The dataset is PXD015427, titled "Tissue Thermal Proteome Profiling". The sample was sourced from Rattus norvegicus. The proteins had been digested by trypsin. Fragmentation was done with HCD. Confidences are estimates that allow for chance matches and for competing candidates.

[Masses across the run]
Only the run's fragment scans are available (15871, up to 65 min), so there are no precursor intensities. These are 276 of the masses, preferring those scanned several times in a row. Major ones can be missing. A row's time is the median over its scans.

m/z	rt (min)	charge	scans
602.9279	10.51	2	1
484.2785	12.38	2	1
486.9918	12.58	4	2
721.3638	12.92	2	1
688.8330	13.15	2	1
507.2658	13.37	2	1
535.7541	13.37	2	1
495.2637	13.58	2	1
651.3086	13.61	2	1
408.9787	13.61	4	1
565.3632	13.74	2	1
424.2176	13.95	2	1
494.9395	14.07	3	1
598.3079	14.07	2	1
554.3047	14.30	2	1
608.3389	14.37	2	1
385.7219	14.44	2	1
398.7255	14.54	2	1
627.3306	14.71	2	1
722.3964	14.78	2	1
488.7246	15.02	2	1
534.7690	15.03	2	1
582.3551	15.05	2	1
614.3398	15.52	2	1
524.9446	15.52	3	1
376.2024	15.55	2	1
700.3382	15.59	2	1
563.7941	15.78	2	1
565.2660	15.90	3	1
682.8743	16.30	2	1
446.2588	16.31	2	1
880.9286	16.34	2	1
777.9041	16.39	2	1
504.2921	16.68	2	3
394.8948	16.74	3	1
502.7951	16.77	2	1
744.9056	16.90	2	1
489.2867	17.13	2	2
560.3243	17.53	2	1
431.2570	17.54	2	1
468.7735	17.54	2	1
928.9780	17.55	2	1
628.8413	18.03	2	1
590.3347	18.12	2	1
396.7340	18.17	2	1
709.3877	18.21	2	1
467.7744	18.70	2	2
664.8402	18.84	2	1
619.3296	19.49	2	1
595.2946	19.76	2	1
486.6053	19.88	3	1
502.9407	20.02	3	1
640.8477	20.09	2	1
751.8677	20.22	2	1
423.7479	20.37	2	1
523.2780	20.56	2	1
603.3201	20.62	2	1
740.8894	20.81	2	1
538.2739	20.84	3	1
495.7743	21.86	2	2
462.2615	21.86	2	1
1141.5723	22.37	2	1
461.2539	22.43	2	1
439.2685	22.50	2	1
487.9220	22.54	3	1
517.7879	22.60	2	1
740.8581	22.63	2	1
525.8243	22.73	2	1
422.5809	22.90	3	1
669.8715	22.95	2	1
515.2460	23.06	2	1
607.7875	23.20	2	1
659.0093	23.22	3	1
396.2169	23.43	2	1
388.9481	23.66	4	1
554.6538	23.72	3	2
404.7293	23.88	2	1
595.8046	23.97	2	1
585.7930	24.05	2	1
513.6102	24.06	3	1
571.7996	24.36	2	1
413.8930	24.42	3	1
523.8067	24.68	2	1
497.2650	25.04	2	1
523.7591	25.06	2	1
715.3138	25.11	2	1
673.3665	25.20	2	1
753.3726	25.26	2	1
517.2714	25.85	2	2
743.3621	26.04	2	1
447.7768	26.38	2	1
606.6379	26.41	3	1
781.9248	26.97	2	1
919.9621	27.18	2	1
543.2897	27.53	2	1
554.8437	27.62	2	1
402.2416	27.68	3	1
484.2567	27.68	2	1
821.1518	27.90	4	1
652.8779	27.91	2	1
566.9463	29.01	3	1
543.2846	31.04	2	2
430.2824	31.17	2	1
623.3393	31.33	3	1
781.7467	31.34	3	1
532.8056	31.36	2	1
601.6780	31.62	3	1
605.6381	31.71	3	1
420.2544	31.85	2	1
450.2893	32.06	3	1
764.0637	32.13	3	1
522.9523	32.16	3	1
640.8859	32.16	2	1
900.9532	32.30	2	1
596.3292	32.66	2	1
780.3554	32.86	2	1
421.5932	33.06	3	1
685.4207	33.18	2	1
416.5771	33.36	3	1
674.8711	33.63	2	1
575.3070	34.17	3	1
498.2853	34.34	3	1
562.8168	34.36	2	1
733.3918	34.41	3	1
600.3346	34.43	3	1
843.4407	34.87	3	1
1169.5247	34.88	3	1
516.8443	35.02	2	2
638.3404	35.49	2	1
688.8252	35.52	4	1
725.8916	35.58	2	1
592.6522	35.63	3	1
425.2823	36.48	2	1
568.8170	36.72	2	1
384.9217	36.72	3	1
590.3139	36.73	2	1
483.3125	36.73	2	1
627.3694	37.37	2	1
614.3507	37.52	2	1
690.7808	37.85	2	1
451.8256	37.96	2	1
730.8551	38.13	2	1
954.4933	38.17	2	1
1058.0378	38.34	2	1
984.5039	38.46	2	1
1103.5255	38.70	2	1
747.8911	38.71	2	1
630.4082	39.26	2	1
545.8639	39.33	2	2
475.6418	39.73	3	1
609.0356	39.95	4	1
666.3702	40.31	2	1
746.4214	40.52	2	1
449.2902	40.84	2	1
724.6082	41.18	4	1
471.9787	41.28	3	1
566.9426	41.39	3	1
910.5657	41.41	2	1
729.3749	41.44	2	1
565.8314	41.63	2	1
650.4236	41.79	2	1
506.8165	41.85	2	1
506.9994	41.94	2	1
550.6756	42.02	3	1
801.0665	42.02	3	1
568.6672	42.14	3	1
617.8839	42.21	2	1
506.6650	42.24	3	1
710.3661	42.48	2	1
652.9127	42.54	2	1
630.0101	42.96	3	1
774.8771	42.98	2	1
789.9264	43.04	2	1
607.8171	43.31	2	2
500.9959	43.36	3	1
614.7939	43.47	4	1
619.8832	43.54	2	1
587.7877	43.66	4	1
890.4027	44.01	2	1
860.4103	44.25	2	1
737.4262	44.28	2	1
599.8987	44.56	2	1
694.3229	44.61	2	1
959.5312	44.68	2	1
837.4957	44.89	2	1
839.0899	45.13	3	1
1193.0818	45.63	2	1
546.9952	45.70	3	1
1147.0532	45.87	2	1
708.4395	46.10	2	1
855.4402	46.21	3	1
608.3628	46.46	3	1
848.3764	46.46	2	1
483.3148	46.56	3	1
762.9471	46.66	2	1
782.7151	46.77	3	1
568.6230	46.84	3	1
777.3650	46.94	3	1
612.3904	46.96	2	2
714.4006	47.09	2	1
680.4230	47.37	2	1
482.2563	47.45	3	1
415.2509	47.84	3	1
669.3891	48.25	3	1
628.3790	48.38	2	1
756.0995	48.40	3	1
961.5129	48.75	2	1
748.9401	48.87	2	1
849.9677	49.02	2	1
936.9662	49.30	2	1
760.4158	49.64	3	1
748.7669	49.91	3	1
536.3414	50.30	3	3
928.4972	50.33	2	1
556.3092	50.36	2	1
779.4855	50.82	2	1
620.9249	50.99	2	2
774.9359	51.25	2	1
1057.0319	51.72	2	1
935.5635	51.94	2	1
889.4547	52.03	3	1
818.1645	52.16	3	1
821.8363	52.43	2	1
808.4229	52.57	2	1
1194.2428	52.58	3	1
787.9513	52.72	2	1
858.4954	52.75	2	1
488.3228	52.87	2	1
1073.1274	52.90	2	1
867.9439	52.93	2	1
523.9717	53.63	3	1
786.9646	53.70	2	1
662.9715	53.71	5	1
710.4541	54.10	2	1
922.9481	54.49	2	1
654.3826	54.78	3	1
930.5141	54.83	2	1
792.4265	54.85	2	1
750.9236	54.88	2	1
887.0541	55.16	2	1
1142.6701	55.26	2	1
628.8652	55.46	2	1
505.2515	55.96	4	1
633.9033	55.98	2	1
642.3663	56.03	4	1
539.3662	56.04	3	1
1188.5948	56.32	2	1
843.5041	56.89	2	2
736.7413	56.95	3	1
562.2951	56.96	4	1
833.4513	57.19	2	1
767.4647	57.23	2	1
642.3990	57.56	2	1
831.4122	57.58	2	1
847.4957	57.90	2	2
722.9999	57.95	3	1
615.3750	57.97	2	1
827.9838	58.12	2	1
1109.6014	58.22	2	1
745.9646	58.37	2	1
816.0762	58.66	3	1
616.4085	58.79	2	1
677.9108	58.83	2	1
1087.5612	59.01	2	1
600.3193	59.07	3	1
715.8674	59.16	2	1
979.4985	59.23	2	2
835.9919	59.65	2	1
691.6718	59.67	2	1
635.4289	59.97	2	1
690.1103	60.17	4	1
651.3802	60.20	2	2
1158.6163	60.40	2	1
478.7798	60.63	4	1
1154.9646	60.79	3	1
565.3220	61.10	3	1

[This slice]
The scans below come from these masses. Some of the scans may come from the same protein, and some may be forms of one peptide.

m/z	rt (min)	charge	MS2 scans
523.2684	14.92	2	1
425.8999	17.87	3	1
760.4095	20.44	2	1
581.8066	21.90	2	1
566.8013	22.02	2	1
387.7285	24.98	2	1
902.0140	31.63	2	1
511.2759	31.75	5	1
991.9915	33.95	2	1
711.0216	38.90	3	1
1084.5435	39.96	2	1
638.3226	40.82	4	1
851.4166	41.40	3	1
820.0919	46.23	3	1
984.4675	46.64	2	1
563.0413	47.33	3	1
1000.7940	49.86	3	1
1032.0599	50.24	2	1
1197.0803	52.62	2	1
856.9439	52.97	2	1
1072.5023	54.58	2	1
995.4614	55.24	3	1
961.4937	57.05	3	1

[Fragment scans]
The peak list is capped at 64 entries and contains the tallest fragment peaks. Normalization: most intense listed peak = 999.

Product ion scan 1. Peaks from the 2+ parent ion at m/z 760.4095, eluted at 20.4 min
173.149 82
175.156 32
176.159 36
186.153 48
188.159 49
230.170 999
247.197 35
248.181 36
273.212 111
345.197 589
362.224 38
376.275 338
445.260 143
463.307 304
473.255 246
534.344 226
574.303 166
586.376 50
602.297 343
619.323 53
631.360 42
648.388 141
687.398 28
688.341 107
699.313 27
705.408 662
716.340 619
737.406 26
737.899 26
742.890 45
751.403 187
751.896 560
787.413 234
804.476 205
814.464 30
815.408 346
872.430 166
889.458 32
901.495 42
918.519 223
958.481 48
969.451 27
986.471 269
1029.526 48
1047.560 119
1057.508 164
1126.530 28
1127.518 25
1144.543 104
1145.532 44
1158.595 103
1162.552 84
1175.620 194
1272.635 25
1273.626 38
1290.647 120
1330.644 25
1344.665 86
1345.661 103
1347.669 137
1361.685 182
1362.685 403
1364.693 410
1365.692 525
Proposed sequence: (tmt)-DQENVGNASK(tmt) (near certain, 99%)
Protein: Intersectin 2 (Itsn2, A0A8I6A8K6)
Peaks accounted for:
| m/z | ion |
|---|---|
| 376.28 | y1 |
| 463.31 | y2 |
| 534.34 | y3 |
| 648.39 | y4 |
| 705.41 | y5 |
| 804.48 | y6 |
| 918.52 | y7 |
| 1047.56 | y8 |
| 1175.62 | y9 |
| 345.20 | b1 |
| 473.26 | b2 |
| 602.30 | b3 |
| 716.34 | b4 |
| 815.41 | b5 |
| 872.43 | b6 |
| 986.47 | b7 |
| 1057.51 | b8 |
| 1144.54 | b9 |
| 631.36 | y4-NH3 |
| 687.40 | y5-H2O |
| 901.50 | y7-NH3 |
| 1158.60 | y9-NH3 |
| 699.31 | b4-NH3 |
| 969.45 | b7-NH3 |
| 1126.53 | b9-H2O |
| 1127.52 | b9-NH3 |
| 445.26 | a2 |
| 574.30 | a3 |
| 688.34 | a4 |
| 787.41 | a5 |
| 958.48 | a7 |
| 751.40 | parent-H2O(2+) |
| 751.90 | parent-NH3(2+) |
| 230.17 | whole tag |

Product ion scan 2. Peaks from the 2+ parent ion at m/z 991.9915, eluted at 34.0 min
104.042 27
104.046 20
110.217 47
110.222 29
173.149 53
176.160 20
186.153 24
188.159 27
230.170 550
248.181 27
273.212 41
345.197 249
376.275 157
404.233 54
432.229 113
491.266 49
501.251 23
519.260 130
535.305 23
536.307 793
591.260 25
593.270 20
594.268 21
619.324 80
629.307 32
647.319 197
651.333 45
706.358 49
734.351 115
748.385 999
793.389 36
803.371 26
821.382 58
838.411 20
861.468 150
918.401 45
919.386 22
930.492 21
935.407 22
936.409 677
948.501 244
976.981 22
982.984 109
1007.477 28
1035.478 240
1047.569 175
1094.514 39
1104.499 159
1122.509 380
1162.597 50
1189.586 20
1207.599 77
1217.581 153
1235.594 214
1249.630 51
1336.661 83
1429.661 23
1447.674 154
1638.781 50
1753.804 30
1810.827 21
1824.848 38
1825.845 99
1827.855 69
Proposed sequence: (tmt)-DSSQSSDVSLPDC(cam)K(tmt) (near certain, 99%)
Protein: RT1 class I histocompatibility antigen, AA alpha chain (P16391)
Peaks accounted for:
| m/z | ion |
|---|---|
| 376.28 | y1 |
| 536.31 | y2 |
| 651.33 | y3 |
| 748.39 | y4 |
| 861.47 | y5 |
| 948.50 | y6 |
| 1047.57 | y7 |
| 1162.60 | y8 |
| 1249.63 | y9 |
| 1336.66 | y10 |
| 1638.78 | y13 |
| 345.20 | b1 |
| 432.23 | b2 |
| 519.26 | b3 |
| 647.32 | b4 |
| 734.35 | b5 |
| 821.38 | b6 |
| 936.41 | b7 |
| 1035.48 | b8 |
| 1122.51 | b9 |
| 1235.59 | b10 |
| 1447.67 | b12 |
| 930.49 | y6-H2O |
| 501.25 | b3-H2O |
| 629.31 | b4-H2O |
| 803.37 | b6-H2O |
| 918.40 | b7-H2O |
| 919.39 | b7-NH3 |
| 1104.50 | b9-H2O |
| 1217.58 | b10-H2O |
| 1429.66 | b12-H2O |
| 404.23 | a2 |
| 491.27 | a3 |
| 619.32 | a4 |
| 706.36 | a5 |
| 793.39 | a6 |
| 1007.48 | a8 |
| 1094.51 | a9 |
| 1207.60 | a10 |
| 982.98 | parent-H2O(2+) |
| 230.17 | whole tag |

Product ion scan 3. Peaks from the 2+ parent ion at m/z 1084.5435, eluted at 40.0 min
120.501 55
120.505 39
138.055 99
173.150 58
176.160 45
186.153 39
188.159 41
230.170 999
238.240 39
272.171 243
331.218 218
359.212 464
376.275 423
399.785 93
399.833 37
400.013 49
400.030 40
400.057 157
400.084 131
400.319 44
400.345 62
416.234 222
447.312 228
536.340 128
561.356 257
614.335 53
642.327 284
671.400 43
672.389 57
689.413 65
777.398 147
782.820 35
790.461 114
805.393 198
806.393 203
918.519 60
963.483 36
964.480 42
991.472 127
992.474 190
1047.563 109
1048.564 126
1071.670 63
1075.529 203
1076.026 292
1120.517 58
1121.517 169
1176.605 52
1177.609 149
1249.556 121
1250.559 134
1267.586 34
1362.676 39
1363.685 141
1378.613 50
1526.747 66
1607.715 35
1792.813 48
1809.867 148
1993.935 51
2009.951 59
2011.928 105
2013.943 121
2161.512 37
Proposed sequence: (tmt)-EGPEYWEEQTQNAK(tmt) with an M+1 precursor (very likely, 90%)
Peaks accounted for:
| m/z | ion |
|---|---|
| 376.28 | y1 |
| 447.31 | y2 |
| 561.36 | y3 |
| 689.41 | y4 |
| 790.46 | y5 |
| 918.52 | y6 |
| 1047.56 | y7 |
| 1176.61 | y8 |
| 1362.68 | y9 |
| 359.21 | b1 |
| 416.23 | b2 |
| 642.33 | b4 |
| 805.39 | b5 |
| 991.47 | b6 |
| 1120.52 | b7 |
| 1249.56 | b8 |
| 671.40 | y4-H2O |
| 672.39 | y4-NH3 |
| 331.22 | a1 |
| 614.34 | a4 |
| 777.40 | a5 |
| 1075.53 | parent-NH3(2+) |
| 230.17 | whole tag |
| 806.39 | b5 13C |
| 992.47 | b6 13C |
| 1048.56 | y7 13C |
| 1076.03 | parent-NH3(2+) 13C |
| 1121.52 | b7 13C |
| 1177.61 | y8 13C |
| 1250.56 | b8 13C |
| 1363.69 | y9 13C |

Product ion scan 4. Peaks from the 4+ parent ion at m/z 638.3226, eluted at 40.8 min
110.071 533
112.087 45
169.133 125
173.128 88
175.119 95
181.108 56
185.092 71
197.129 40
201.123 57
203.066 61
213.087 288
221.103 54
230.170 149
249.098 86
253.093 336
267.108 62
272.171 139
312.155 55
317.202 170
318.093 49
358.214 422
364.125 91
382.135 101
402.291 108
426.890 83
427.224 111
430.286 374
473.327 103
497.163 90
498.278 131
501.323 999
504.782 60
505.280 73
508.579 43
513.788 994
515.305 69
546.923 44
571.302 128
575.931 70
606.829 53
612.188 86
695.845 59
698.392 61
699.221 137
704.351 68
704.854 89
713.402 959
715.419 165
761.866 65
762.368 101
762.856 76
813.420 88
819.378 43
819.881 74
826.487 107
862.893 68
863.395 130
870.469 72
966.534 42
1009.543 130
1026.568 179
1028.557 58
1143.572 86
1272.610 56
Proposed sequence: (tmt)-SLAPDLSDDEHDPVDSISRPR (near certain, 99%)
Protein: Unconventional myosin-XVIIIa (Myo18a, D3ZFD0)
Peaks accounted for:
| m/z | ion |
|---|---|
| 175.12 | y1 |
| 272.17 | y2 |
| 515.31 | y4 |
| 715.42 | y6 |
| 358.21 | y6(2+) |
| 1026.57 | y9 |
| 513.79 | y9(2+) |
| 571.30 | y10(2+) |
| 426.89 | y11(3+) |
| 704.35 | y12(2+) |
| 761.87 | y13(2+) |
| 819.38 | y14(2+) |
| 862.89 | y15(2+) |
| 317.20 | b1 |
| 430.29 | b2 |
| 501.32 | b3 |
| 713.40 | b5 |
| 826.49 | b6 |
| 1143.57 | b9 |
| 1272.61 | b10 |
| 762.86 | b12(2+) |
| 498.28 | y4-NH3 |
| 698.39 | y6-NH3 |
| 813.42 | y7-NH3 |
| 1009.54 | y9-NH3 |
| 504.78 | y9-H2O(2+) |
| 505.28 | y9-NH3(2+) |
| 695.85 | y12-NH3(2+) |
| 402.29 | a2 |
| 473.33 | a3 |
| 169.13 | internal PV-CO |
| 173.13 | internal LS-CO |
| 185.09 | internal PD-CO |
| 197.13 | internal PV |
| 201.12 | internal LS |
| 203.07 | internal SD |
| 213.09 | internal PD |
| 249.10 | internal EH-H2O |
| 253.09 | internal HD |
| 267.11 | internal EH |
| 312.16 | internal DPV |
| 318.09 | internal SDD |
| 364.13 | internal DEH-H2O |
| 382.14 | internal DEH |
| 497.16 | internal DDEH |
| 110.07 | H immonium |
| 112.09 | R-NH3 immonium |
| 230.17 | whole tag |
| 427.22 | y11(3+) 13C |
| 704.85 | y12(2+) 13C |
| 762.37 | y13(2+) 13C |
| 819.88 | y14(2+) 13C |
| 863.40 | y15(2+) 13C |

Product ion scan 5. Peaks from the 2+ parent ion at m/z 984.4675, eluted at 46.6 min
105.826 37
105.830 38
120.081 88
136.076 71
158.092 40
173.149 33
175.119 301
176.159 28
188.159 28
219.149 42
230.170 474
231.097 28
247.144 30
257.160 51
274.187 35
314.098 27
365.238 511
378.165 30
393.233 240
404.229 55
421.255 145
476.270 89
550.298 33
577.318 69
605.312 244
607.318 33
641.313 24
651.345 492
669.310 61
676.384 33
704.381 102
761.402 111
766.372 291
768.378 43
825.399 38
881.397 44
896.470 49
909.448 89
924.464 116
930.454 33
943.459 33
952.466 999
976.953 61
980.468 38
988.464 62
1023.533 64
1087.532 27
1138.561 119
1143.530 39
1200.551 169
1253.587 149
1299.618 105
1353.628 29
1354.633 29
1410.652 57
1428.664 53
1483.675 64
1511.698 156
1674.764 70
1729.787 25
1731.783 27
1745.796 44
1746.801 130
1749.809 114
Proposed sequence: (tmt)-YM(ox)EVGYVDDTEFVR (near certain, 99%)
Protein: a variant or close relative of RT1 class I histocompatibility antigen, AA alpha chain (P16391)
Peaks accounted for:
| m/z | ion |
|---|---|
| 175.12 | y1 |
| 274.19 | y2 |
| 421.26 | y3 |
| 550.30 | y4 |
| 651.35 | y5 |
| 766.37 | y6 |
| 881.40 | y7 |
| 980.47 | y8 |
| 1143.53 | y9 |
| 1200.55 | y10 |
| 1299.62 | y11 |
| 1428.66 | y12 |
| 393.23 | b1 |
| 669.31 | b3 |
| 768.38 | b4 |
| 825.40 | b5 |
| 988.46 | b6 |
| 1087.53 | b7 |
| 158.09 | y1-NH3 |
| 257.16 | y2-NH3 |
| 404.23 | y3-NH3 |
| 1410.65 | y12-H2O |
| 1511.70 | y13-CH4SO |
| 476.27 | b2-CH4SO |
| 605.31 | b3-CH4SO |
| 704.38 | b4-CH4SO |
| 761.40 | b5-CH4SO |
| 924.46 | b6-CH4SO |
| 1023.53 | b7-CH4SO |
| 1138.56 | b8-CH4SO |
| 1253.59 | b9-CH4SO |
| 1354.63 | b10-CH4SO |
| 1483.68 | b11-CH4SO |
| 365.24 | a1 |
| 641.31 | a3 |
| 952.47 | parent-CH4SO(2+) |
| 219.15 | internal FV-CO |
| 231.10 | internal TE |
| 247.14 | internal FV |
| 378.17 | internal YVD |
| 120.08 | F immonium |
| 136.08 | Y immonium |
| 230.17 | whole tag |

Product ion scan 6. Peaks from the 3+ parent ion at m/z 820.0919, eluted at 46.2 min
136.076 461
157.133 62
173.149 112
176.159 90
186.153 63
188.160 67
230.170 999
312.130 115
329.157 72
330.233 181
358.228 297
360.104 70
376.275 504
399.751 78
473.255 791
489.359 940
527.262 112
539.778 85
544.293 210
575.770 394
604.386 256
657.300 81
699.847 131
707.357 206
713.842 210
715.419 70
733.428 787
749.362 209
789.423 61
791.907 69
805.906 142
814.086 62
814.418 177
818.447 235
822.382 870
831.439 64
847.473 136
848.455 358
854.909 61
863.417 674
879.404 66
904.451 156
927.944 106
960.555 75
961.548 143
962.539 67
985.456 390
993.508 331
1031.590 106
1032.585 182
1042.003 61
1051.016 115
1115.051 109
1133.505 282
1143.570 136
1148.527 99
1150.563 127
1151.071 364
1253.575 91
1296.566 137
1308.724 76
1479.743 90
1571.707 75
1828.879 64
Proposed sequence: (tmt)-QDAYDGRDYIALN(deam)EDLK(tmt) (near certain, 99%)
Protein: RT1 class I histocompatibility antigen, AA alpha chain (P16391)
Peaks accounted for:
| m/z | ion |
|---|---|
| 376.28 | y1 |
| 489.36 | y2 |
| 604.39 | y3 |
| 733.43 | y4 |
| 848.46 | y5 |
| 961.55 | y6 |
| 1032.59 | y7 |
| 1308.72 | y9 |
| 993.51 | y15(2+) |
| 1051.02 | y16(2+) |
| 358.23 | b1 |
| 473.26 | b2 |
| 544.29 | b3 |
| 707.36 | b4 |
| 822.38 | b5 |
| 879.40 | b6 |
| 575.77 | b8(2+) |
| 657.30 | b9(2+) |
| 713.84 | b10(2+) |
| 749.36 | b11(2+) |
| 805.91 | b12(2+) |
| 863.42 | b13(2+) |
| 927.94 | b14(2+) |
| 985.46 | b15(2+) |
| 1042.00 | b16(2+) |
| 715.42 | y4-H2O |
| 527.26 | b3-NH3 |
| 1133.51 | b8-NH3 |
| 1296.57 | b9-NH3 |
| 854.91 | b13-NH3(2+) |
| 330.23 | a1 |
| 814.09 | parent-H2O(3+) |
| 814.42 | parent-NH3(3+) |
| 329.16 | internal DGR |
| 360.10 | internal N(deam)ED |
| 136.08 | Y immonium |
| 230.17 | whole tag |

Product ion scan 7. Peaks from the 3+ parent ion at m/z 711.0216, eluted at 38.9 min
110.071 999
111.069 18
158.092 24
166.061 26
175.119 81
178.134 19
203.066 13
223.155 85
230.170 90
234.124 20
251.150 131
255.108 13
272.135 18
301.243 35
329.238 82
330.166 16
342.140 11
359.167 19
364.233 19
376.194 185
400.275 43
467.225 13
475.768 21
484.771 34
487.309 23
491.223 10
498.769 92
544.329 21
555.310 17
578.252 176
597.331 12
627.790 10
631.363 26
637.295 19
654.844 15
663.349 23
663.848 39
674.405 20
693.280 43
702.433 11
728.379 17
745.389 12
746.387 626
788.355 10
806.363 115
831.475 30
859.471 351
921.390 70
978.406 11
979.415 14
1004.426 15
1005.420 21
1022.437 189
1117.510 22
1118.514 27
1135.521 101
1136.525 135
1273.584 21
Proposed sequence: (tmt)-VASGSDLHLTDIDSDSNR (near certain, 99%)
Protein: Unconventional myosin-XVIIIa (Myo18a, D3ZFD0)
Peaks accounted for:
| m/z | ion |
|---|---|
| 175.12 | y1 |
| 376.19 | y3 |
| 491.22 | y4 |
| 578.25 | y5 |
| 693.28 | y6 |
| 806.36 | y7 |
| 921.39 | y8 |
| 1022.44 | y9 |
| 1135.52 | y10 |
| 329.24 | b1 |
| 400.28 | b2 |
| 487.31 | b3 |
| 544.33 | b4 |
| 631.36 | b5 |
| 746.39 | b6 |
| 859.47 | b7 |
| 498.77 | b8(2+) |
| 555.31 | b9(2+) |
| 663.35 | b11(2+) |
| 158.09 | y1-NH3 |
| 272.14 | y2-NH3 |
| 359.17 | y3-NH3 |
| 788.36 | y7-H2O |
| 1004.43 | y9-H2O |
| 1005.42 | y9-NH3 |
| 1117.51 | y10-H2O |
| 627.79 | y11-H2O(2+) |
| 728.38 | b6-H2O |
| 301.24 | a1 |
| 831.48 | a7 |
| 203.07 | internal SD |
| 223.16 | internal LH-CO |
| 251.15 | internal LH |
| 330.17 | internal LTD |
| 364.23 | internal LHL |
| 467.23 | internal HLTD |
| 110.07 | H immonium |
| 230.17 | whole tag |
| 1118.51 | y10-H2O 13C |
| 1136.53 | y10 13C |

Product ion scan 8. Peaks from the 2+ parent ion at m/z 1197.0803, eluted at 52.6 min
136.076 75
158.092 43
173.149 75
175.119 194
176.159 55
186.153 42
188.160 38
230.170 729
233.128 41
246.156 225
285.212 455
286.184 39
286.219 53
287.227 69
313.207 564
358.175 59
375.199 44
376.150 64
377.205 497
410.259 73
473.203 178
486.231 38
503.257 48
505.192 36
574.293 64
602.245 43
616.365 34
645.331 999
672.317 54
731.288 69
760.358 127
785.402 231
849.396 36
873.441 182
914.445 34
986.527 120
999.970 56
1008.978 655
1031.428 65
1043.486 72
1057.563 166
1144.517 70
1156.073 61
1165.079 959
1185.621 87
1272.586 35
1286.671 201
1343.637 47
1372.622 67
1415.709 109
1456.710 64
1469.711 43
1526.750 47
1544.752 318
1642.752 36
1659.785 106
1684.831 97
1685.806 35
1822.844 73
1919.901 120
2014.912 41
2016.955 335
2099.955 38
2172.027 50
Proposed sequence: (tmt)-M(ox)PPYDEETQAIIDAAQEAR (near certain, 99%)
Protein: Glucosidase 2 subunit beta (Prkcsh, F7EM53)
Peaks accounted for:
| m/z | ion |
|---|---|
| 175.12 | y1 |
| 246.16 | y2 |
| 375.20 | y3 |
| 503.26 | y4 |
| 574.29 | y5 |
| 645.33 | y6 |
| 760.36 | y7 |
| 873.44 | y8 |
| 986.53 | y9 |
| 1057.56 | y10 |
| 1185.62 | y11 |
| 1286.67 | y12 |
| 1415.71 | y13 |
| 1544.75 | y14 |
| 1659.79 | y15 |
| 1822.84 | y16 |
| 1919.90 | y17 |
| 2016.96 | y18 |
| 1008.98 | y18(2+) |
| 377.21 | b1 |
| 849.40 | b5 |
| 158.09 | y1-NH3 |
| 358.18 | y3-NH3 |
| 486.23 | y4-NH3 |
| 1526.75 | y14-H2O |
| 1642.75 | y15-NH3 |
| 999.97 | y18-H2O(2+) |
| 410.26 | b2-CH4SO |
| 785.40 | b5-CH4SO |
| 914.45 | b6-CH4SO |
| 1043.49 | b7-CH4SO |
| 1272.59 | b9-CH4SO |
| 1343.64 | b10-CH4SO |
| 1456.71 | b11-CH4SO |
| 1684.83 | b13-CH4SO |
| 1165.08 | parent-CH4SO(2+) |
| 376.15 | internal PYD |
| 473.20 | internal PPYD |
| 505.19 | internal PYDE |
| 602.25 | internal PPYDE |
| 731.29 | internal PPYDEE |
| 136.08 | Y immonium |
| 230.17 | whole tag |

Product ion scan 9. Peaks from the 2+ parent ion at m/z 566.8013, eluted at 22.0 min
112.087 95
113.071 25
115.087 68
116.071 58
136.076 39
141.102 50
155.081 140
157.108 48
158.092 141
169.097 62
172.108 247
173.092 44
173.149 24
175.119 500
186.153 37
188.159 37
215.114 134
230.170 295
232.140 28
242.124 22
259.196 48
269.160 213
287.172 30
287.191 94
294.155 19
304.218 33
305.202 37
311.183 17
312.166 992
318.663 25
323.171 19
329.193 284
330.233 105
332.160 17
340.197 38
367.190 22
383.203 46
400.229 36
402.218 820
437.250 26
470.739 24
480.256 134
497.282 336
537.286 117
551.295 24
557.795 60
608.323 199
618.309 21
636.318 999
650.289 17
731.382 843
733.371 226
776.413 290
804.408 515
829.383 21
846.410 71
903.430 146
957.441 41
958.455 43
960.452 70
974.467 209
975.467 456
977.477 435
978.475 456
Proposed sequence: (tmt)-GDYAPAPGR (near certain, 99%)
Protein: RT1 class I histocompatibility antigen, AA alpha chain (P16391)
Peaks accounted for:
| m/z | ion |
|---|---|
| 175.12 | y1 |
| 232.14 | y2 |
| 329.19 | y3 |
| 400.23 | y4 |
| 497.28 | y5 |
| 731.38 | y7 |
| 846.41 | y8 |
| 287.19 | b1 |
| 402.22 | b2 |
| 636.32 | b4 |
| 733.37 | b5 |
| 804.41 | b6 |
| 157.11 | y1-H2O |
| 158.09 | y1-NH3 |
| 215.11 | y2-NH3 |
| 311.18 | y3-H2O |
| 312.17 | y3-NH3 |
| 383.20 | y4-NH3 |
| 480.26 | y5-NH3 |
| 551.30 | y6-NH3 |
| 829.38 | y8-NH3 |
| 618.31 | b4-H2O |
| 259.20 | a1 |
| 537.29 | a3 |
| 608.32 | a4 |
| 776.41 | a6 |
| 557.80 | parent-H2O(2+) |
| 141.10 | internal AP-CO |
| 155.08 | internal PG |
| 169.10 | internal AP |
| 323.17 | internal PAPG |
| 332.16 | internal YAP |
| 112.09 | R-NH3 immonium |
| 136.08 | Y immonium |
| 230.17 | whole tag |

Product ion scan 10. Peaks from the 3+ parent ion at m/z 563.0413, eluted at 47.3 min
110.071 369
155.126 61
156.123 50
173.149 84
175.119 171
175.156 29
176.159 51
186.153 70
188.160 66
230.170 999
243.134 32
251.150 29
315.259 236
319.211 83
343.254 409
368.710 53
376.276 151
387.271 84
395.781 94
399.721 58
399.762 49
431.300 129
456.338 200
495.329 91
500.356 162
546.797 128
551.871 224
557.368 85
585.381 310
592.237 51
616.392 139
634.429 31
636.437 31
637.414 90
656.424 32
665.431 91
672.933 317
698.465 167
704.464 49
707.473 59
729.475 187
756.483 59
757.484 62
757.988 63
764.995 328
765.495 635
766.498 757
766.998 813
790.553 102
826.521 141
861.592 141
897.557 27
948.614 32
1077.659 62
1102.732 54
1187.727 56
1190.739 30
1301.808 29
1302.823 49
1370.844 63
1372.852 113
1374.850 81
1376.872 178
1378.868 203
Proposed sequence: (tmt)-LLELQAGK(tmt)K(tmt) (near certain, 99%)
Protein: Glucosidase 2 subunit beta (Prkcsh, F7EM53)
Peaks accounted for:
| m/z | ion |
|---|---|
| 376.28 | y1 |
| 790.55 | y3 |
| 395.78 | y3(2+) |
| 861.59 | y4 |
| 431.30 | y4(2+) |
| 495.33 | y5(2+) |
| 1102.73 | y6 |
| 551.87 | y6(2+) |
| 616.39 | y7(2+) |
| 672.93 | y8(2+) |
| 343.25 | b1 |
| 456.34 | b2 |
| 585.38 | b3 |
| 698.47 | b4 |
| 826.52 | b5 |
| 897.56 | b6 |
| 656.42 | b8(2+) |
| 387.27 | y3-NH3(2+) |
| 315.26 | a1 |
| 557.37 | parent-NH3(3+) |
| 230.17 | whole tag |

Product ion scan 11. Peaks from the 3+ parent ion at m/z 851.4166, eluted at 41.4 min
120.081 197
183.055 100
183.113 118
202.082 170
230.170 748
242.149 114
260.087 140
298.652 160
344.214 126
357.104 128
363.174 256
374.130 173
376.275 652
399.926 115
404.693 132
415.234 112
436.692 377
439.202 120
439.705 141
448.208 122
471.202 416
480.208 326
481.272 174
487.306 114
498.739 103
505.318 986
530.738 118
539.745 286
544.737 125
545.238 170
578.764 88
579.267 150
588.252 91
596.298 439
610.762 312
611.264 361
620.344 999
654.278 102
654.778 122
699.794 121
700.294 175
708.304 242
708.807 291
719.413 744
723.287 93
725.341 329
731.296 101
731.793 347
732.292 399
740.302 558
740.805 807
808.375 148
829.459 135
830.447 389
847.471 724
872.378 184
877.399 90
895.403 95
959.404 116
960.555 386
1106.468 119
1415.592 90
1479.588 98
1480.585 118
Proposed sequence: (tmt)-NHDEM(ox)SFNSGDIIQVDEK(tmt) (near certain, 99%)
Protein: Intersectin 2 (Itsn2, A0A8I6A8K6)
Peaks accounted for:
| m/z | ion |
|---|---|
| 376.28 | y1 |
| 505.32 | y2 |
| 620.34 | y3 |
| 719.41 | y4 |
| 847.47 | y5 |
| 960.56 | y6 |
| 344.21 | b1 |
| 481.27 | b2 |
| 596.30 | b3 |
| 298.65 | b3(2+) |
| 725.34 | b4 |
| 363.17 | b4(2+) |
| 872.38 | b5 |
| 436.69 | b5(2+) |
| 959.40 | b6 |
| 480.21 | b6(2+) |
| 1106.47 | b7 |
| 610.76 | b8(2+) |
| 654.28 | b9(2+) |
| 1479.59 | b11 |
| 740.30 | b11(2+) |
| 487.31 | y2-H2O |
| 829.46 | y5-H2O |
| 830.45 | y5-NH3 |
| 415.23 | y5-H2O(2+) |
| 579.27 | b3-NH3 |
| 808.38 | b5-CH4SO |
| 471.20 | b6-H2O(2+) |
| 544.74 | b7-H2O(2+) |
| 1415.59 | b11-CH4SO |
| 731.30 | b11-H2O(2+) |
| 731.79 | b11-NH3(2+) |
| 202.08 | internal NS |
| 242.15 | internal IQ |
| 260.09 | internal SGD |
| 374.13 | internal NSGD |
| 120.08 | F immonium |
| 230.17 | whole tag |
| 611.26 | b8(2+) 13C |
| 654.78 | b9(2+) 13C |
| 732.29 | b11-NH3(2+) 13C |
| 740.81 | b11(2+) 13C |
| 1480.59 | b11 13C |

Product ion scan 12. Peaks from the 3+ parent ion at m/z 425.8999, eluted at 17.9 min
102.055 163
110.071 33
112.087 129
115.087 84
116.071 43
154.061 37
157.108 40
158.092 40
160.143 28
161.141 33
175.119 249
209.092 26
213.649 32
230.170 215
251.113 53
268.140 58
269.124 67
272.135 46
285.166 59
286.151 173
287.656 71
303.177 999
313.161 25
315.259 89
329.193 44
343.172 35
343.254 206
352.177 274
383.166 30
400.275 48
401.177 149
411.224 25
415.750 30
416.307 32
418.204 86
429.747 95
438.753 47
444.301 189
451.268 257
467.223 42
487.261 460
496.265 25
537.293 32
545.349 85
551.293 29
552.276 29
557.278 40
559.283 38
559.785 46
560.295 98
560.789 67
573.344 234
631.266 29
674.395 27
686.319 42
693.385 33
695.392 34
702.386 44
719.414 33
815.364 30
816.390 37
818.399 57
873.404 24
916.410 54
Proposed sequence: (tmt)-LTEERDQR (near certain, 99%)
Protein: Unconventional myosin-XVIIIa (Myo18a, D3ZFD0)
Peaks accounted for:
| m/z | ion |
|---|---|
| 175.12 | y1 |
| 303.18 | y2 |
| 418.20 | y3 |
| 287.66 | y4(2+) |
| 352.18 | y5(2+) |
| 467.22 | y7(2+) |
| 343.25 | b1 |
| 444.30 | b2 |
| 573.34 | b3 |
| 702.39 | b4 |
| 429.75 | b5(2+) |
| 487.26 | b6(2+) |
| 551.29 | b7(2+) |
| 157.11 | y1-H2O |
| 158.09 | y1-NH3 |
| 285.17 | y2-H2O |
| 286.15 | y2-NH3 |
| 401.18 | y3-NH3 |
| 557.28 | y4-NH3 |
| 686.32 | y5-NH3 |
| 343.17 | y5-H2O(2+) |
| 815.36 | y6-NH3 |
| 916.41 | y7-NH3 |
| 315.26 | a1 |
| 416.31 | a2 |
| 545.35 | a3 |
| 674.40 | a4 |
| 272.14 | internal RD |
| 102.06 | E immonium |
| 112.09 | R-NH3 immonium |
| 230.17 | whole tag |

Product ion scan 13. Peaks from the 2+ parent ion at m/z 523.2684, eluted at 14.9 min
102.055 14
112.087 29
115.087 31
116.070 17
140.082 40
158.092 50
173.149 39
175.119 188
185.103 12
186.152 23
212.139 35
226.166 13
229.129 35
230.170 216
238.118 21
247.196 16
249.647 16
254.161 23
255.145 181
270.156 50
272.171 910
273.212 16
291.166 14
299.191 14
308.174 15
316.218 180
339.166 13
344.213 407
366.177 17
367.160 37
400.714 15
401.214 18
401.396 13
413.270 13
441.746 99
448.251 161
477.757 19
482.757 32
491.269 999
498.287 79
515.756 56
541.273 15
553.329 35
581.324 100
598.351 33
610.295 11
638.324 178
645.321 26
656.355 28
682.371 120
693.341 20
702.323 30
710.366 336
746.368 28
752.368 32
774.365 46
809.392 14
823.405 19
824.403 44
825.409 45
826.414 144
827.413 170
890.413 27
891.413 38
Proposed sequence: (tmt)-NPGM(ox)EPR (near certain, 99%)
Protein: a variant or close relative of RT1 class I histocompatibility antigen, AA alpha chain (P16391)
Peaks accounted for:
| m/z | ion |
|---|---|
| 175.12 | y1 |
| 272.17 | y2 |
| 401.21 | y3 |
| 702.32 | y6 |
| 344.21 | b1 |
| 498.29 | b3 |
| 645.32 | b4 |
| 774.37 | b5 |
| 158.09 | y1-NH3 |
| 254.16 | y2-H2O |
| 255.15 | y2-NH3 |
| 541.27 | y5-CH4SO |
| 638.32 | y6-CH4SO |
| 581.32 | b4-CH4SO |
| 710.37 | b5-CH4SO |
| 316.22 | a1 |
| 413.27 | a2 |
| 746.37 | a5 |
| 491.27 | parent-CH4SO(2+) |
| 102.06 | E immonium |
| 112.09 | R-NH3 immonium |
| 230.17 | whole tag |

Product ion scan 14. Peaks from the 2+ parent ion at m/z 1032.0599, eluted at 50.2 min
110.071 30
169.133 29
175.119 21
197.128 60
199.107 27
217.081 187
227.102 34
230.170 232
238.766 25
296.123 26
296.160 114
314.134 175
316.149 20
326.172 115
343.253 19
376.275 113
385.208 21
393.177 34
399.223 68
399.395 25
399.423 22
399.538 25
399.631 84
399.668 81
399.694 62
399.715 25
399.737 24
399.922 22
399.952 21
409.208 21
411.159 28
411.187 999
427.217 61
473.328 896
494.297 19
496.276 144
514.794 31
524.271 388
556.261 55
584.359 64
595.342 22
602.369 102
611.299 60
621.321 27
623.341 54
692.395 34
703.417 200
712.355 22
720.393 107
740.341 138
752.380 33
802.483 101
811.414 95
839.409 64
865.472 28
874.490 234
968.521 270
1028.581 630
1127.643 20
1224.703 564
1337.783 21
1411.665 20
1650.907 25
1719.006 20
Proposed sequence: SEVPPTDIPVPEVTEPK(tmt) (near certain, 99%)
Protein: Glucosidase 2 subunit beta (Prkcsh, F7EM53)
Peaks accounted for:
| m/z | ion |
|---|---|
| 376.28 | y1 |
| 473.33 | y2 |
| 602.37 | y3 |
| 703.42 | y4 |
| 802.48 | y5 |
| 1028.58 | y7 |
| 1127.64 | y8 |
| 1224.70 | y9 |
| 1337.78 | y10 |
| 1650.91 | y13 |
| 874.49 | y14(2+) |
| 217.08 | b2 |
| 316.15 | b3 |
| 611.30 | b6 |
| 839.41 | b8 |
| 584.36 | y3-H2O |
| 865.47 | y14-H2O(2+) |
| 811.41 | a8 |
| 169.13 | internal VP-CO |
| 197.13 | internal VP |
| 199.11 | internal PT |
| 227.10 | internal PE |
| 296.12 | internal PTD-H2O |
| 296.16 | internal PPT |
| 314.13 | internal PTD |
| 326.17 | internal EVP |
| 411.19 | internal PPTD |
| 427.22 | internal PTDI |
| 524.27 | internal PPTDI |
| 556.26 | internal PEVTE |
| 621.32 | internal PPTDIP |
| 623.34 | internal PTDIPV |
| 230.17 | whole tag |

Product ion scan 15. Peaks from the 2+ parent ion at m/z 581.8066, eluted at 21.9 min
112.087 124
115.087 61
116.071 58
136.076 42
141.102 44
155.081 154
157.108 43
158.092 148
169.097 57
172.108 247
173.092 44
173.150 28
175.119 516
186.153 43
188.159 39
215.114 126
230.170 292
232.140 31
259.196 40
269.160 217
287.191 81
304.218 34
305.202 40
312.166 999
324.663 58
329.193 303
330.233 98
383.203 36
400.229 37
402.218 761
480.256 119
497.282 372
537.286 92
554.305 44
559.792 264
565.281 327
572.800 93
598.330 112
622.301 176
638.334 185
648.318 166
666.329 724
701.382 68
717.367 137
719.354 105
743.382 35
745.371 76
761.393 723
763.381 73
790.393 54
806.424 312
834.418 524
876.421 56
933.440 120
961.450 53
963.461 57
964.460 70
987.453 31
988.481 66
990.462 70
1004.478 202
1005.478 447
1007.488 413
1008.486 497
Proposed sequence: (tmt)-GDYTPAPGR (near certain, 99%)
Protein: a variant or close relative of RT1 class I histocompatibility antigen, AA alpha chain (P16391)
Peaks accounted for:
| m/z | ion |
|---|---|
| 175.12 | y1 |
| 232.14 | y2 |
| 329.19 | y3 |
| 400.23 | y4 |
| 497.28 | y5 |
| 598.33 | y6 |
| 761.39 | y7 |
| 876.42 | y8 |
| 287.19 | b1 |
| 402.22 | b2 |
| 565.28 | b3 |
| 666.33 | b4 |
| 763.38 | b5 |
| 834.42 | b6 |
| 157.11 | y1-H2O |
| 158.09 | y1-NH3 |
| 215.11 | y2-NH3 |
| 312.17 | y3-NH3 |
| 383.20 | y4-NH3 |
| 480.26 | y5-NH3 |
| 743.38 | y7-H2O |
| 648.32 | b4-H2O |
| 745.37 | b5-H2O |
| 259.20 | a1 |
| 537.29 | a3 |
| 638.33 | a4 |
| 806.42 | a6 |
| 572.80 | parent-H2O(2+) |
| 141.10 | internal PA-CO |
| 155.08 | internal PG |
| 169.10 | internal PA |
| 112.09 | R-NH3 immonium |
| 136.08 | Y immonium |
| 230.17 | whole tag |

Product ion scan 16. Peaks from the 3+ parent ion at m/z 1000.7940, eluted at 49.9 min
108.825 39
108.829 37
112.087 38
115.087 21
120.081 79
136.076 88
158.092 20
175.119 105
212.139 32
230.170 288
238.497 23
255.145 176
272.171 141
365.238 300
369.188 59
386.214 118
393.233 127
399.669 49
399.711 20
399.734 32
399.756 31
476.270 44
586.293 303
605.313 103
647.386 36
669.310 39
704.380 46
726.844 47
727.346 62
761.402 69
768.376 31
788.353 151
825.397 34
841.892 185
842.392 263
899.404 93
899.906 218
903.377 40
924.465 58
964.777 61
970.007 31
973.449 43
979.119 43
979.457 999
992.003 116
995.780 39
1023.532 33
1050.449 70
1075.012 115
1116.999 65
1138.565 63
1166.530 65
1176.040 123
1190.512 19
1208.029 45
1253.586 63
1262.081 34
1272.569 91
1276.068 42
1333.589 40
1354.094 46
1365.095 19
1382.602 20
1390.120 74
Proposed sequence: (tmt)-YM(ox)EVGYVDDTEFVRFDSDAENPR with an M+1 precursor (very likely, 90%)
Peaks accounted for:
| m/z | ion |
|---|---|
| 175.12 | y1 |
| 272.17 | y2 |
| 386.21 | y3 |
| 586.29 | y5 |
| 788.35 | y7 |
| 903.38 | y8 |
| 1050.45 | y9 |
| 726.84 | y12(2+) |
| 841.89 | y14(2+) |
| 899.40 | y15(2+) |
| 393.23 | b1 |
| 669.31 | b3 |
| 768.38 | b4 |
| 825.40 | b5 |
| 158.09 | y1-NH3 |
| 255.15 | y2-NH3 |
| 369.19 | y3-NH3 |
| 476.27 | b2-CH4SO |
| 605.31 | b3-CH4SO |
| 704.38 | b4-CH4SO |
| 761.40 | b5-CH4SO |
| 924.47 | b6-CH4SO |
| 1023.53 | b7-CH4SO |
| 1138.57 | b8-CH4SO |
| 1253.59 | b9-CH4SO |
| 365.24 | a1 |
| 979.12 | parent-CH4SO(3+) |
| 112.09 | R-NH3 immonium |
| 120.08 | F immonium |
| 136.08 | Y immonium |
| 230.17 | whole tag |
| 727.35 | y12(2+) 13C |
| 842.39 | y14(2+) 13C |
| 899.91 | y15(2+) 13C |
| 979.46 | parent-CH4SO(3+) 13C |

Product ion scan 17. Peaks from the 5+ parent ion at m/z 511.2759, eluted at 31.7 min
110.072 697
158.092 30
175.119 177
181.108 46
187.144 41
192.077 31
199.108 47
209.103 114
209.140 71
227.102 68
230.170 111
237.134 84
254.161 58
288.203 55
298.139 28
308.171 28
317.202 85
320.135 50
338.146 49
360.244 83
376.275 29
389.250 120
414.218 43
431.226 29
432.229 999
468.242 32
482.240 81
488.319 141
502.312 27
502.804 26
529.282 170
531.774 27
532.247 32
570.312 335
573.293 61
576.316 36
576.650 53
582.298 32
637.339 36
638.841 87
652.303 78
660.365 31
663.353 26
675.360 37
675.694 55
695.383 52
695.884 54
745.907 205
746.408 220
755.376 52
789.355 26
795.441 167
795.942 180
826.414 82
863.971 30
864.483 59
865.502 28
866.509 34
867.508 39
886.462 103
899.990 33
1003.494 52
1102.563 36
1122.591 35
Proposed sequence: (tmt)-SDPPEAHVTLHPRPEGDVTLR (near certain, 99%)
Protein: RT1 class I histocompatibility antigen, AA alpha chain (P16391) (or a close relative)
Peaks accounted for:
| m/z | ion |
|---|---|
| 175.12 | y1 |
| 288.20 | y2 |
| 389.25 | y3 |
| 488.32 | y4 |
| 660.37 | y6 |
| 886.46 | y8 |
| 570.31 | y10(2+) |
| 695.38 | y12(2+) |
| 745.91 | y13(2+) |
| 795.44 | y14(2+) |
| 863.97 | y15(2+) |
| 576.32 | y15(3+) |
| 675.36 | y18(3+) |
| 317.20 | b1 |
| 432.23 | b2 |
| 529.28 | b3 |
| 755.38 | b5 |
| 826.41 | b6 |
| 482.24 | b7(2+) |
| 531.77 | b8(2+) |
| 582.30 | b9(2+) |
| 638.84 | b10(2+) |
| 158.09 | y1-NH3 |
| 1122.59 | y10-NH3 |
| 414.22 | b2-H2O |
| 573.29 | b9-H2O(2+) |
| 181.11 | internal AH-CO |
| 199.11 | internal PE-CO |
| 209.10 | internal AH |
| 209.14 | internal HV-CO |
| 227.10 | internal PE |
| 237.13 | internal HV |
| 254.16 | internal PR |
| 298.14 | internal PEA |
| 308.17 | internal AHV |
| 320.14 | internal EAH-H2O |
| 338.15 | internal EAH |
| 532.25 | internal PPEAH |
| 652.30 | internal PRPEGD |
| 110.07 | H immonium |
| 230.17 | whole tag |
| 576.65 | y15(3+) 13C |
| 675.69 | y18(3+) 13C |
| 695.88 | y12(2+) 13C |
| 746.41 | y13(2+) 13C |
| 795.94 | y14(2+) 13C |

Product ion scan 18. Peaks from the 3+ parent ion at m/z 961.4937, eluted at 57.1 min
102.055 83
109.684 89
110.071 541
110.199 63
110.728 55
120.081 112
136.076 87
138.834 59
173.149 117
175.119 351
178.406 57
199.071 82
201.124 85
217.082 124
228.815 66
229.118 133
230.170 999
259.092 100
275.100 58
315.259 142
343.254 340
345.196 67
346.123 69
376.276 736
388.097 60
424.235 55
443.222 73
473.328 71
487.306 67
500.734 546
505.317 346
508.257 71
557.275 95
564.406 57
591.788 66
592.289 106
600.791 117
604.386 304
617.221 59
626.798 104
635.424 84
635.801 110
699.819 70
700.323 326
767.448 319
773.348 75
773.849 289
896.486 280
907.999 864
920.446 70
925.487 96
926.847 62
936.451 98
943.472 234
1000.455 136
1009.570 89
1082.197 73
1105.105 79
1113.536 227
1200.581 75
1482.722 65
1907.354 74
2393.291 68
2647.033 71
Proposed sequence: (tmt)-HM(ox)ELEDISSEEVVELEYVEK(tmt) with an M+1 precursor (likely, 80%); else (tmt)-H(ox)MELEDISSEEVVELEYVEK(tmt) with an M+1 precursor (long shot, 10%)
Protein: Ribosome biogenesis protein WDR12 (Wdr12, P61480)
Fragments explained for the leading candidate:
| m/z | ion |
|---|---|
| 376.28 | y1 |
| 505.32 | y2 |
| 604.39 | y3 |
| 767.45 | y4 |
| 896.49 | y5 |
| 1009.57 | y6 |
| 443.22 | b5(2+) |
| 1000.46 | b6 |
| 500.73 | b6(2+) |
| 1113.54 | b7 |
| 557.28 | b7(2+) |
| 1200.58 | b8 |
| 600.79 | b8(2+) |
| 773.35 | b11(2+) |
| 487.31 | y2-H2O |
| 591.79 | b8-H2O(2+) |
| 699.82 | b10-H2O(2+) |
| 346.12 | internal SEE |
| 102.06 | E immonium |
| 110.07 | H immonium |
| 136.08 | Y immonium |
| 230.17 | whole tag |
| 592.29 | b8-H2O(2+) 13C |
| 700.32 | b10-H2O(2+) 13C |
| 773.85 | b11(2+) 13C |

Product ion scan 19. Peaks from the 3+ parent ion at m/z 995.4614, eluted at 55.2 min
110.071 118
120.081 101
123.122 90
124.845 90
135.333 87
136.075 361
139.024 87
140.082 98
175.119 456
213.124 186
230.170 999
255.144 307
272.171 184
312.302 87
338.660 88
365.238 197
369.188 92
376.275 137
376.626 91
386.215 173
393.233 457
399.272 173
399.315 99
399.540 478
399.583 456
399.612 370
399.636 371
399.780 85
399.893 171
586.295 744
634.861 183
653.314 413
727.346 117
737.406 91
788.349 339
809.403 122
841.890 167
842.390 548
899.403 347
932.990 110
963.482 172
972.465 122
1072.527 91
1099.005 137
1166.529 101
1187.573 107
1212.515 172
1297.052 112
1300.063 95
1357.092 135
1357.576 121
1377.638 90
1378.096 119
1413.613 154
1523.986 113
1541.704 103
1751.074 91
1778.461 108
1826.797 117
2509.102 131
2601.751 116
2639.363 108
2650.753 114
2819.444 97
Proposed sequence: (tmt)-YMEVGYVDDTEFVRFDSDAENPR with an M+1 precursor (very likely, 90%)
Peaks accounted for:
| m/z | ion |
|---|---|
| 175.12 | y1 |
| 272.17 | y2 |
| 386.22 | y3 |
| 586.30 | y5 |
| 788.35 | y7 |
| 841.89 | y14(2+) |
| 899.40 | y15(2+) |
| 393.23 | b1 |
| 653.31 | b3 |
| 809.40 | b5 |
| 972.47 | b6 |
| 255.14 | y2-NH3 |
| 369.19 | y3-NH3 |
| 365.24 | a1 |
| 120.08 | F immonium |
| 136.08 | Y immonium |
| 230.17 | whole tag |
| 842.39 | y14(2+) 13C |

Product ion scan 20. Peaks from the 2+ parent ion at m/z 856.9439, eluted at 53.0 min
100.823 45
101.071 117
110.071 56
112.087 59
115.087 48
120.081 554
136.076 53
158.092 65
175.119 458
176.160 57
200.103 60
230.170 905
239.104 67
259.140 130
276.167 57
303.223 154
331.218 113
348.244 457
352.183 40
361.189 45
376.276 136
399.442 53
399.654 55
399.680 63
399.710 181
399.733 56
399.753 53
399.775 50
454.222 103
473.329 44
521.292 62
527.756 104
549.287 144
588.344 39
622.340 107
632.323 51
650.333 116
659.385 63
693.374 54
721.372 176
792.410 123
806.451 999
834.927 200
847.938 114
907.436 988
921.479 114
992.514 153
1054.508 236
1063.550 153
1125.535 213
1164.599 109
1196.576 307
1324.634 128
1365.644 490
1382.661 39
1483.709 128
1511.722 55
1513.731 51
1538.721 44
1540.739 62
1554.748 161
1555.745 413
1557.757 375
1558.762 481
Proposed sequence: (tmt)-TW(diox)TAADFAAQITR (very likely, 90%)
Protein: RT1 class I histocompatibility antigen, AA alpha chain (P16391)
Peaks accounted for:
| m/z | ion |
|---|---|
| 175.12 | y1 |
| 276.17 | y2 |
| 588.34 | y5 |
| 659.39 | y6 |
| 806.45 | y7 |
| 921.48 | y8 |
| 992.51 | y9 |
| 1063.55 | y10 |
| 1164.60 | y11 |
| 1382.66 | y12 |
| 331.22 | b1 |
| 549.29 | b2 |
| 650.33 | b3 |
| 721.37 | b4 |
| 792.41 | b5 |
| 907.44 | b6 |
| 1054.51 | b7 |
| 1125.54 | b8 |
| 1196.58 | b9 |
| 1324.63 | b10 |
| 158.09 | y1-NH3 |
| 259.14 | y2-NH3 |
| 1365.64 | y12-NH3 |
| 632.32 | b3-H2O |
| 303.22 | a1 |
| 521.29 | a2 |
| 622.34 | a3 |
| 693.37 | a4 |
| 847.94 | parent-H2O(2+) |
| 200.10 | internal AQ |
| 101.07 | Q immonium |
| 112.09 | R-NH3 immonium |
| 120.08 | F immonium |
| 230.17 | whole tag |

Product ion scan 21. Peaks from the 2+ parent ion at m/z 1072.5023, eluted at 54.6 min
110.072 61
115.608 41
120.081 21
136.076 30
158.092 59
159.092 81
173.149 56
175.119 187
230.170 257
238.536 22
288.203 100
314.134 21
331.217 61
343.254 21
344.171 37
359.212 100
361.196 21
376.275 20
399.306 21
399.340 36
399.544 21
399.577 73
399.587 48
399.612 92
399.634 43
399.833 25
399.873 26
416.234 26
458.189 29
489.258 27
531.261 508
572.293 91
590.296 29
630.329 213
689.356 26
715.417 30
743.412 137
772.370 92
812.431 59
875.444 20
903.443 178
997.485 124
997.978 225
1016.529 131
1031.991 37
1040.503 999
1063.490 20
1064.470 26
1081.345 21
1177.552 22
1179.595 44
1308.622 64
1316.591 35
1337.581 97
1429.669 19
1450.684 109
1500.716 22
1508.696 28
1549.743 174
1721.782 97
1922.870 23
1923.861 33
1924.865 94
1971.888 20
Proposed sequence: (tmt)-EGDVIC(cam)IYEAEM(ox)QWR (near certain, 99%)
Protein: NADH dehydrogenase [ubiquinone] 1 beta subcomplex subunit 10 (Ndufb10, A6HCX0)
Peaks accounted for:
| m/z | ion |
|---|---|
| 175.12 | y1 |
| 361.20 | y2 |
| 489.26 | y3 |
| 359.21 | b1 |
| 416.23 | b2 |
| 531.26 | b3 |
| 630.33 | b4 |
| 743.41 | b5 |
| 903.44 | b6 |
| 1016.53 | b7 |
| 1179.60 | b8 |
| 1308.62 | b9 |
| 158.09 | y1-NH3 |
| 344.17 | y2-NH3 |
| 572.29 | y4-CH4SO |
| 772.37 | y6-CH4SO |
| 1450.68 | y11-CH4SO |
| 1549.74 | y12-CH4SO |
| 331.22 | a1 |
| 715.42 | a5 |
| 875.44 | a6 |
| 1040.50 | parent-CH4SO(2+) |
| 1063.49 | parent-H2O(2+) |
| 136.08 | Y immonium |
| 159.09 | W immonium |
| 230.17 | whole tag |

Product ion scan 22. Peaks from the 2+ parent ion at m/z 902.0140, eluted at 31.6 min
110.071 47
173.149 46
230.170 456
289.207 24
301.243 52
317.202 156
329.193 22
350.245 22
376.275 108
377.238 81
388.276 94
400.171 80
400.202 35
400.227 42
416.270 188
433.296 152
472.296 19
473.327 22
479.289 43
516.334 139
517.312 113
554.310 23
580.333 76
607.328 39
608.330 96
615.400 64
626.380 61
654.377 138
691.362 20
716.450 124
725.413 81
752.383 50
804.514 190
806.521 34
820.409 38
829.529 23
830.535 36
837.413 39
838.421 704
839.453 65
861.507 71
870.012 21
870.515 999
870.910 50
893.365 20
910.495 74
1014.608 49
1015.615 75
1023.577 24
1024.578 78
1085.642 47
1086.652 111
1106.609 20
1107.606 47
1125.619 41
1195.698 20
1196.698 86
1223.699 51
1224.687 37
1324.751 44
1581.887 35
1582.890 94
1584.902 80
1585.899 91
Proposed sequence: (tmt)-SVTHANALTVM(ox)GK(tmt) (near certain, 99%)
Protein: Band 3 anion transport protein (Slc4a1, P23562)
Peaks accounted for:
| m/z | ion |
|---|---|
| 376.28 | y1 |
| 433.30 | y2 |
| 580.33 | y3 |
| 317.20 | b1 |
| 416.27 | b2 |
| 517.31 | b3 |
| 654.38 | b4 |
| 725.41 | b5 |
| 839.45 | b6 |
| 910.50 | b7 |
| 1023.58 | b8 |
| 1223.70 | b10 |
| 516.33 | y3-CH4SO |
| 615.40 | y4-CH4SO |
| 716.45 | y5-CH4SO |
| 829.53 | y6-CH4SO |
| 1014.61 | y8-CH4SO |
| 1106.61 | b9-H2O |
| 1107.61 | b9-NH3 |
| 289.21 | a1 |
| 388.28 | a2 |
| 626.38 | a4 |
| 1195.70 | a10 |
| 870.01 | parent-CH4SO(2+) |
| 110.07 | H immonium |
| 230.17 | whole tag |

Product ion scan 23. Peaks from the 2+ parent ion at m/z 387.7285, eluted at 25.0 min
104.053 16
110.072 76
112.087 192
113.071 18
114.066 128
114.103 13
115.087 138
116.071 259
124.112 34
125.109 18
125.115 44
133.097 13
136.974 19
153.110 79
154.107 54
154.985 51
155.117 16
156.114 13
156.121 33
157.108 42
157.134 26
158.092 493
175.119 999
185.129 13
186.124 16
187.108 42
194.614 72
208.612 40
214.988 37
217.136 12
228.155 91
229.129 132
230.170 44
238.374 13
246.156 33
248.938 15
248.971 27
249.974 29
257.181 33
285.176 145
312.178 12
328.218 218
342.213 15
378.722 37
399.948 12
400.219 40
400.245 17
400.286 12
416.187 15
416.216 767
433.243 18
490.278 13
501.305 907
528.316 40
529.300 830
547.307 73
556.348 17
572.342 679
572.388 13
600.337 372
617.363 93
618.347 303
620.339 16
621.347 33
Proposed sequence: none found

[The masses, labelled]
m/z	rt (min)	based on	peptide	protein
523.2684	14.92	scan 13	(tmt)-NPGM(ox)EPR	a variant or close relative of RT1 class I histocompatibility antigen, AA alpha chain (P16391)
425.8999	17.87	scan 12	(tmt)-LTEERDQR	Myo18a
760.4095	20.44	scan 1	(tmt)-DQENVGNASK(tmt)	Itsn2
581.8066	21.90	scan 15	(tmt)-GDYTPAPGR	a variant or close relative of RT1 class I histocompatibility antigen, AA alpha chain (P16391)
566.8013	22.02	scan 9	(tmt)-GDYAPAPGR	RT1 class I histocompatibility antigen, AA alpha chain (P16391)
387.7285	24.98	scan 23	unknown	-
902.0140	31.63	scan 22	(tmt)-SVTHANALTVM(ox)GK(tmt)	Slc4a1
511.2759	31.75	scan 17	(tmt)-SDPPEAHVTLHPRPEGDVTLR	RT1 class I histocompatibility antigen, AA alpha chain (P16391) (or a close relative)
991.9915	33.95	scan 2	(tmt)-DSSQSSDVSLPDC(cam)K(tmt)	RT1 class I histocompatibility antigen, AA alpha chain (P16391)
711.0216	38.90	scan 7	(tmt)-VASGSDLHLTDIDSDSNR	Myo18a
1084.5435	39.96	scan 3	(tmt)-EGPEYWEEQTQNAK(tmt) with an M+1 precursor	-
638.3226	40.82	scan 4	(tmt)-SLAPDLSDDEHDPVDSISRPR	Myo18a
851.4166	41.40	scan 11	(tmt)-NHDEM(ox)SFNSGDIIQVDEK(tmt)	Itsn2
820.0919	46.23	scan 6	(tmt)-QDAYDGRDYIALN(deam)EDLK(tmt)	RT1 class I histocompatibility antigen, AA alpha chain (P16391)
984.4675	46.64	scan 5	(tmt)-YM(ox)EVGYVDDTEFVR	a variant or close relative of RT1 class I histocompatibility antigen, AA alpha chain (P16391)
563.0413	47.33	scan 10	(tmt)-LLELQAGK(tmt)K(tmt)	Prkcsh
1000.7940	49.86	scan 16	(tmt)-YM(ox)EVGYVDDTEFVRFDSDAENPR with an M+1 precursor	-
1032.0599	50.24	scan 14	SEVPPTDIPVPEVTEPK(tmt)	Prkcsh
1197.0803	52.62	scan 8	(tmt)-M(ox)PPYDEETQAIIDAAQEAR	Prkcsh
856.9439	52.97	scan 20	(tmt)-TW(diox)TAADFAAQITR	RT1 class I histocompatibility antigen, AA alpha chain (P16391)
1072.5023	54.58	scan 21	(tmt)-EGDVIC(cam)IYEAEM(ox)QWR	Ndufb10
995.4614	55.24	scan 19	(tmt)-YMEVGYVDDTEFVRFDSDAENPR with an M+1 precursor	-
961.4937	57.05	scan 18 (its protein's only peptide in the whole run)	(tmt)-HM(ox)ELEDISSEEVVELEYVEK(tmt) with an M+1 precursor (site uncertain)	Wdr12 (rests on one peptide)

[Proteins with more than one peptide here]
- Scans 1 and 11: 2 peptides of Intersectin 2 (Itsn2, A0A8I6A8K6). These scans cover residues 793-810 and 1057-1066 of its 1716 residues.
- Scans 2, 5, 6, 9, 13, 15, 17 and 20: 8 peptides of RT1 class I histocompatibility antigen, AA alpha chain (P16391) or of its close relatives.
- Scans 4, 7 and 12: 3 peptides of Unconventional myosin-XVIIIa (Myo18a, D3ZFD0). These scans cover residues 70-87, 1845-1852 and 2004-2024 of its 2044 residues.
- Scans 8, 10 and 14: 3 peptides of Glucosidase 2 subunit beta (Prkcsh, F7EM53). These scans cover residues 158-166, 281-297 and 353-371 of its 525 residues.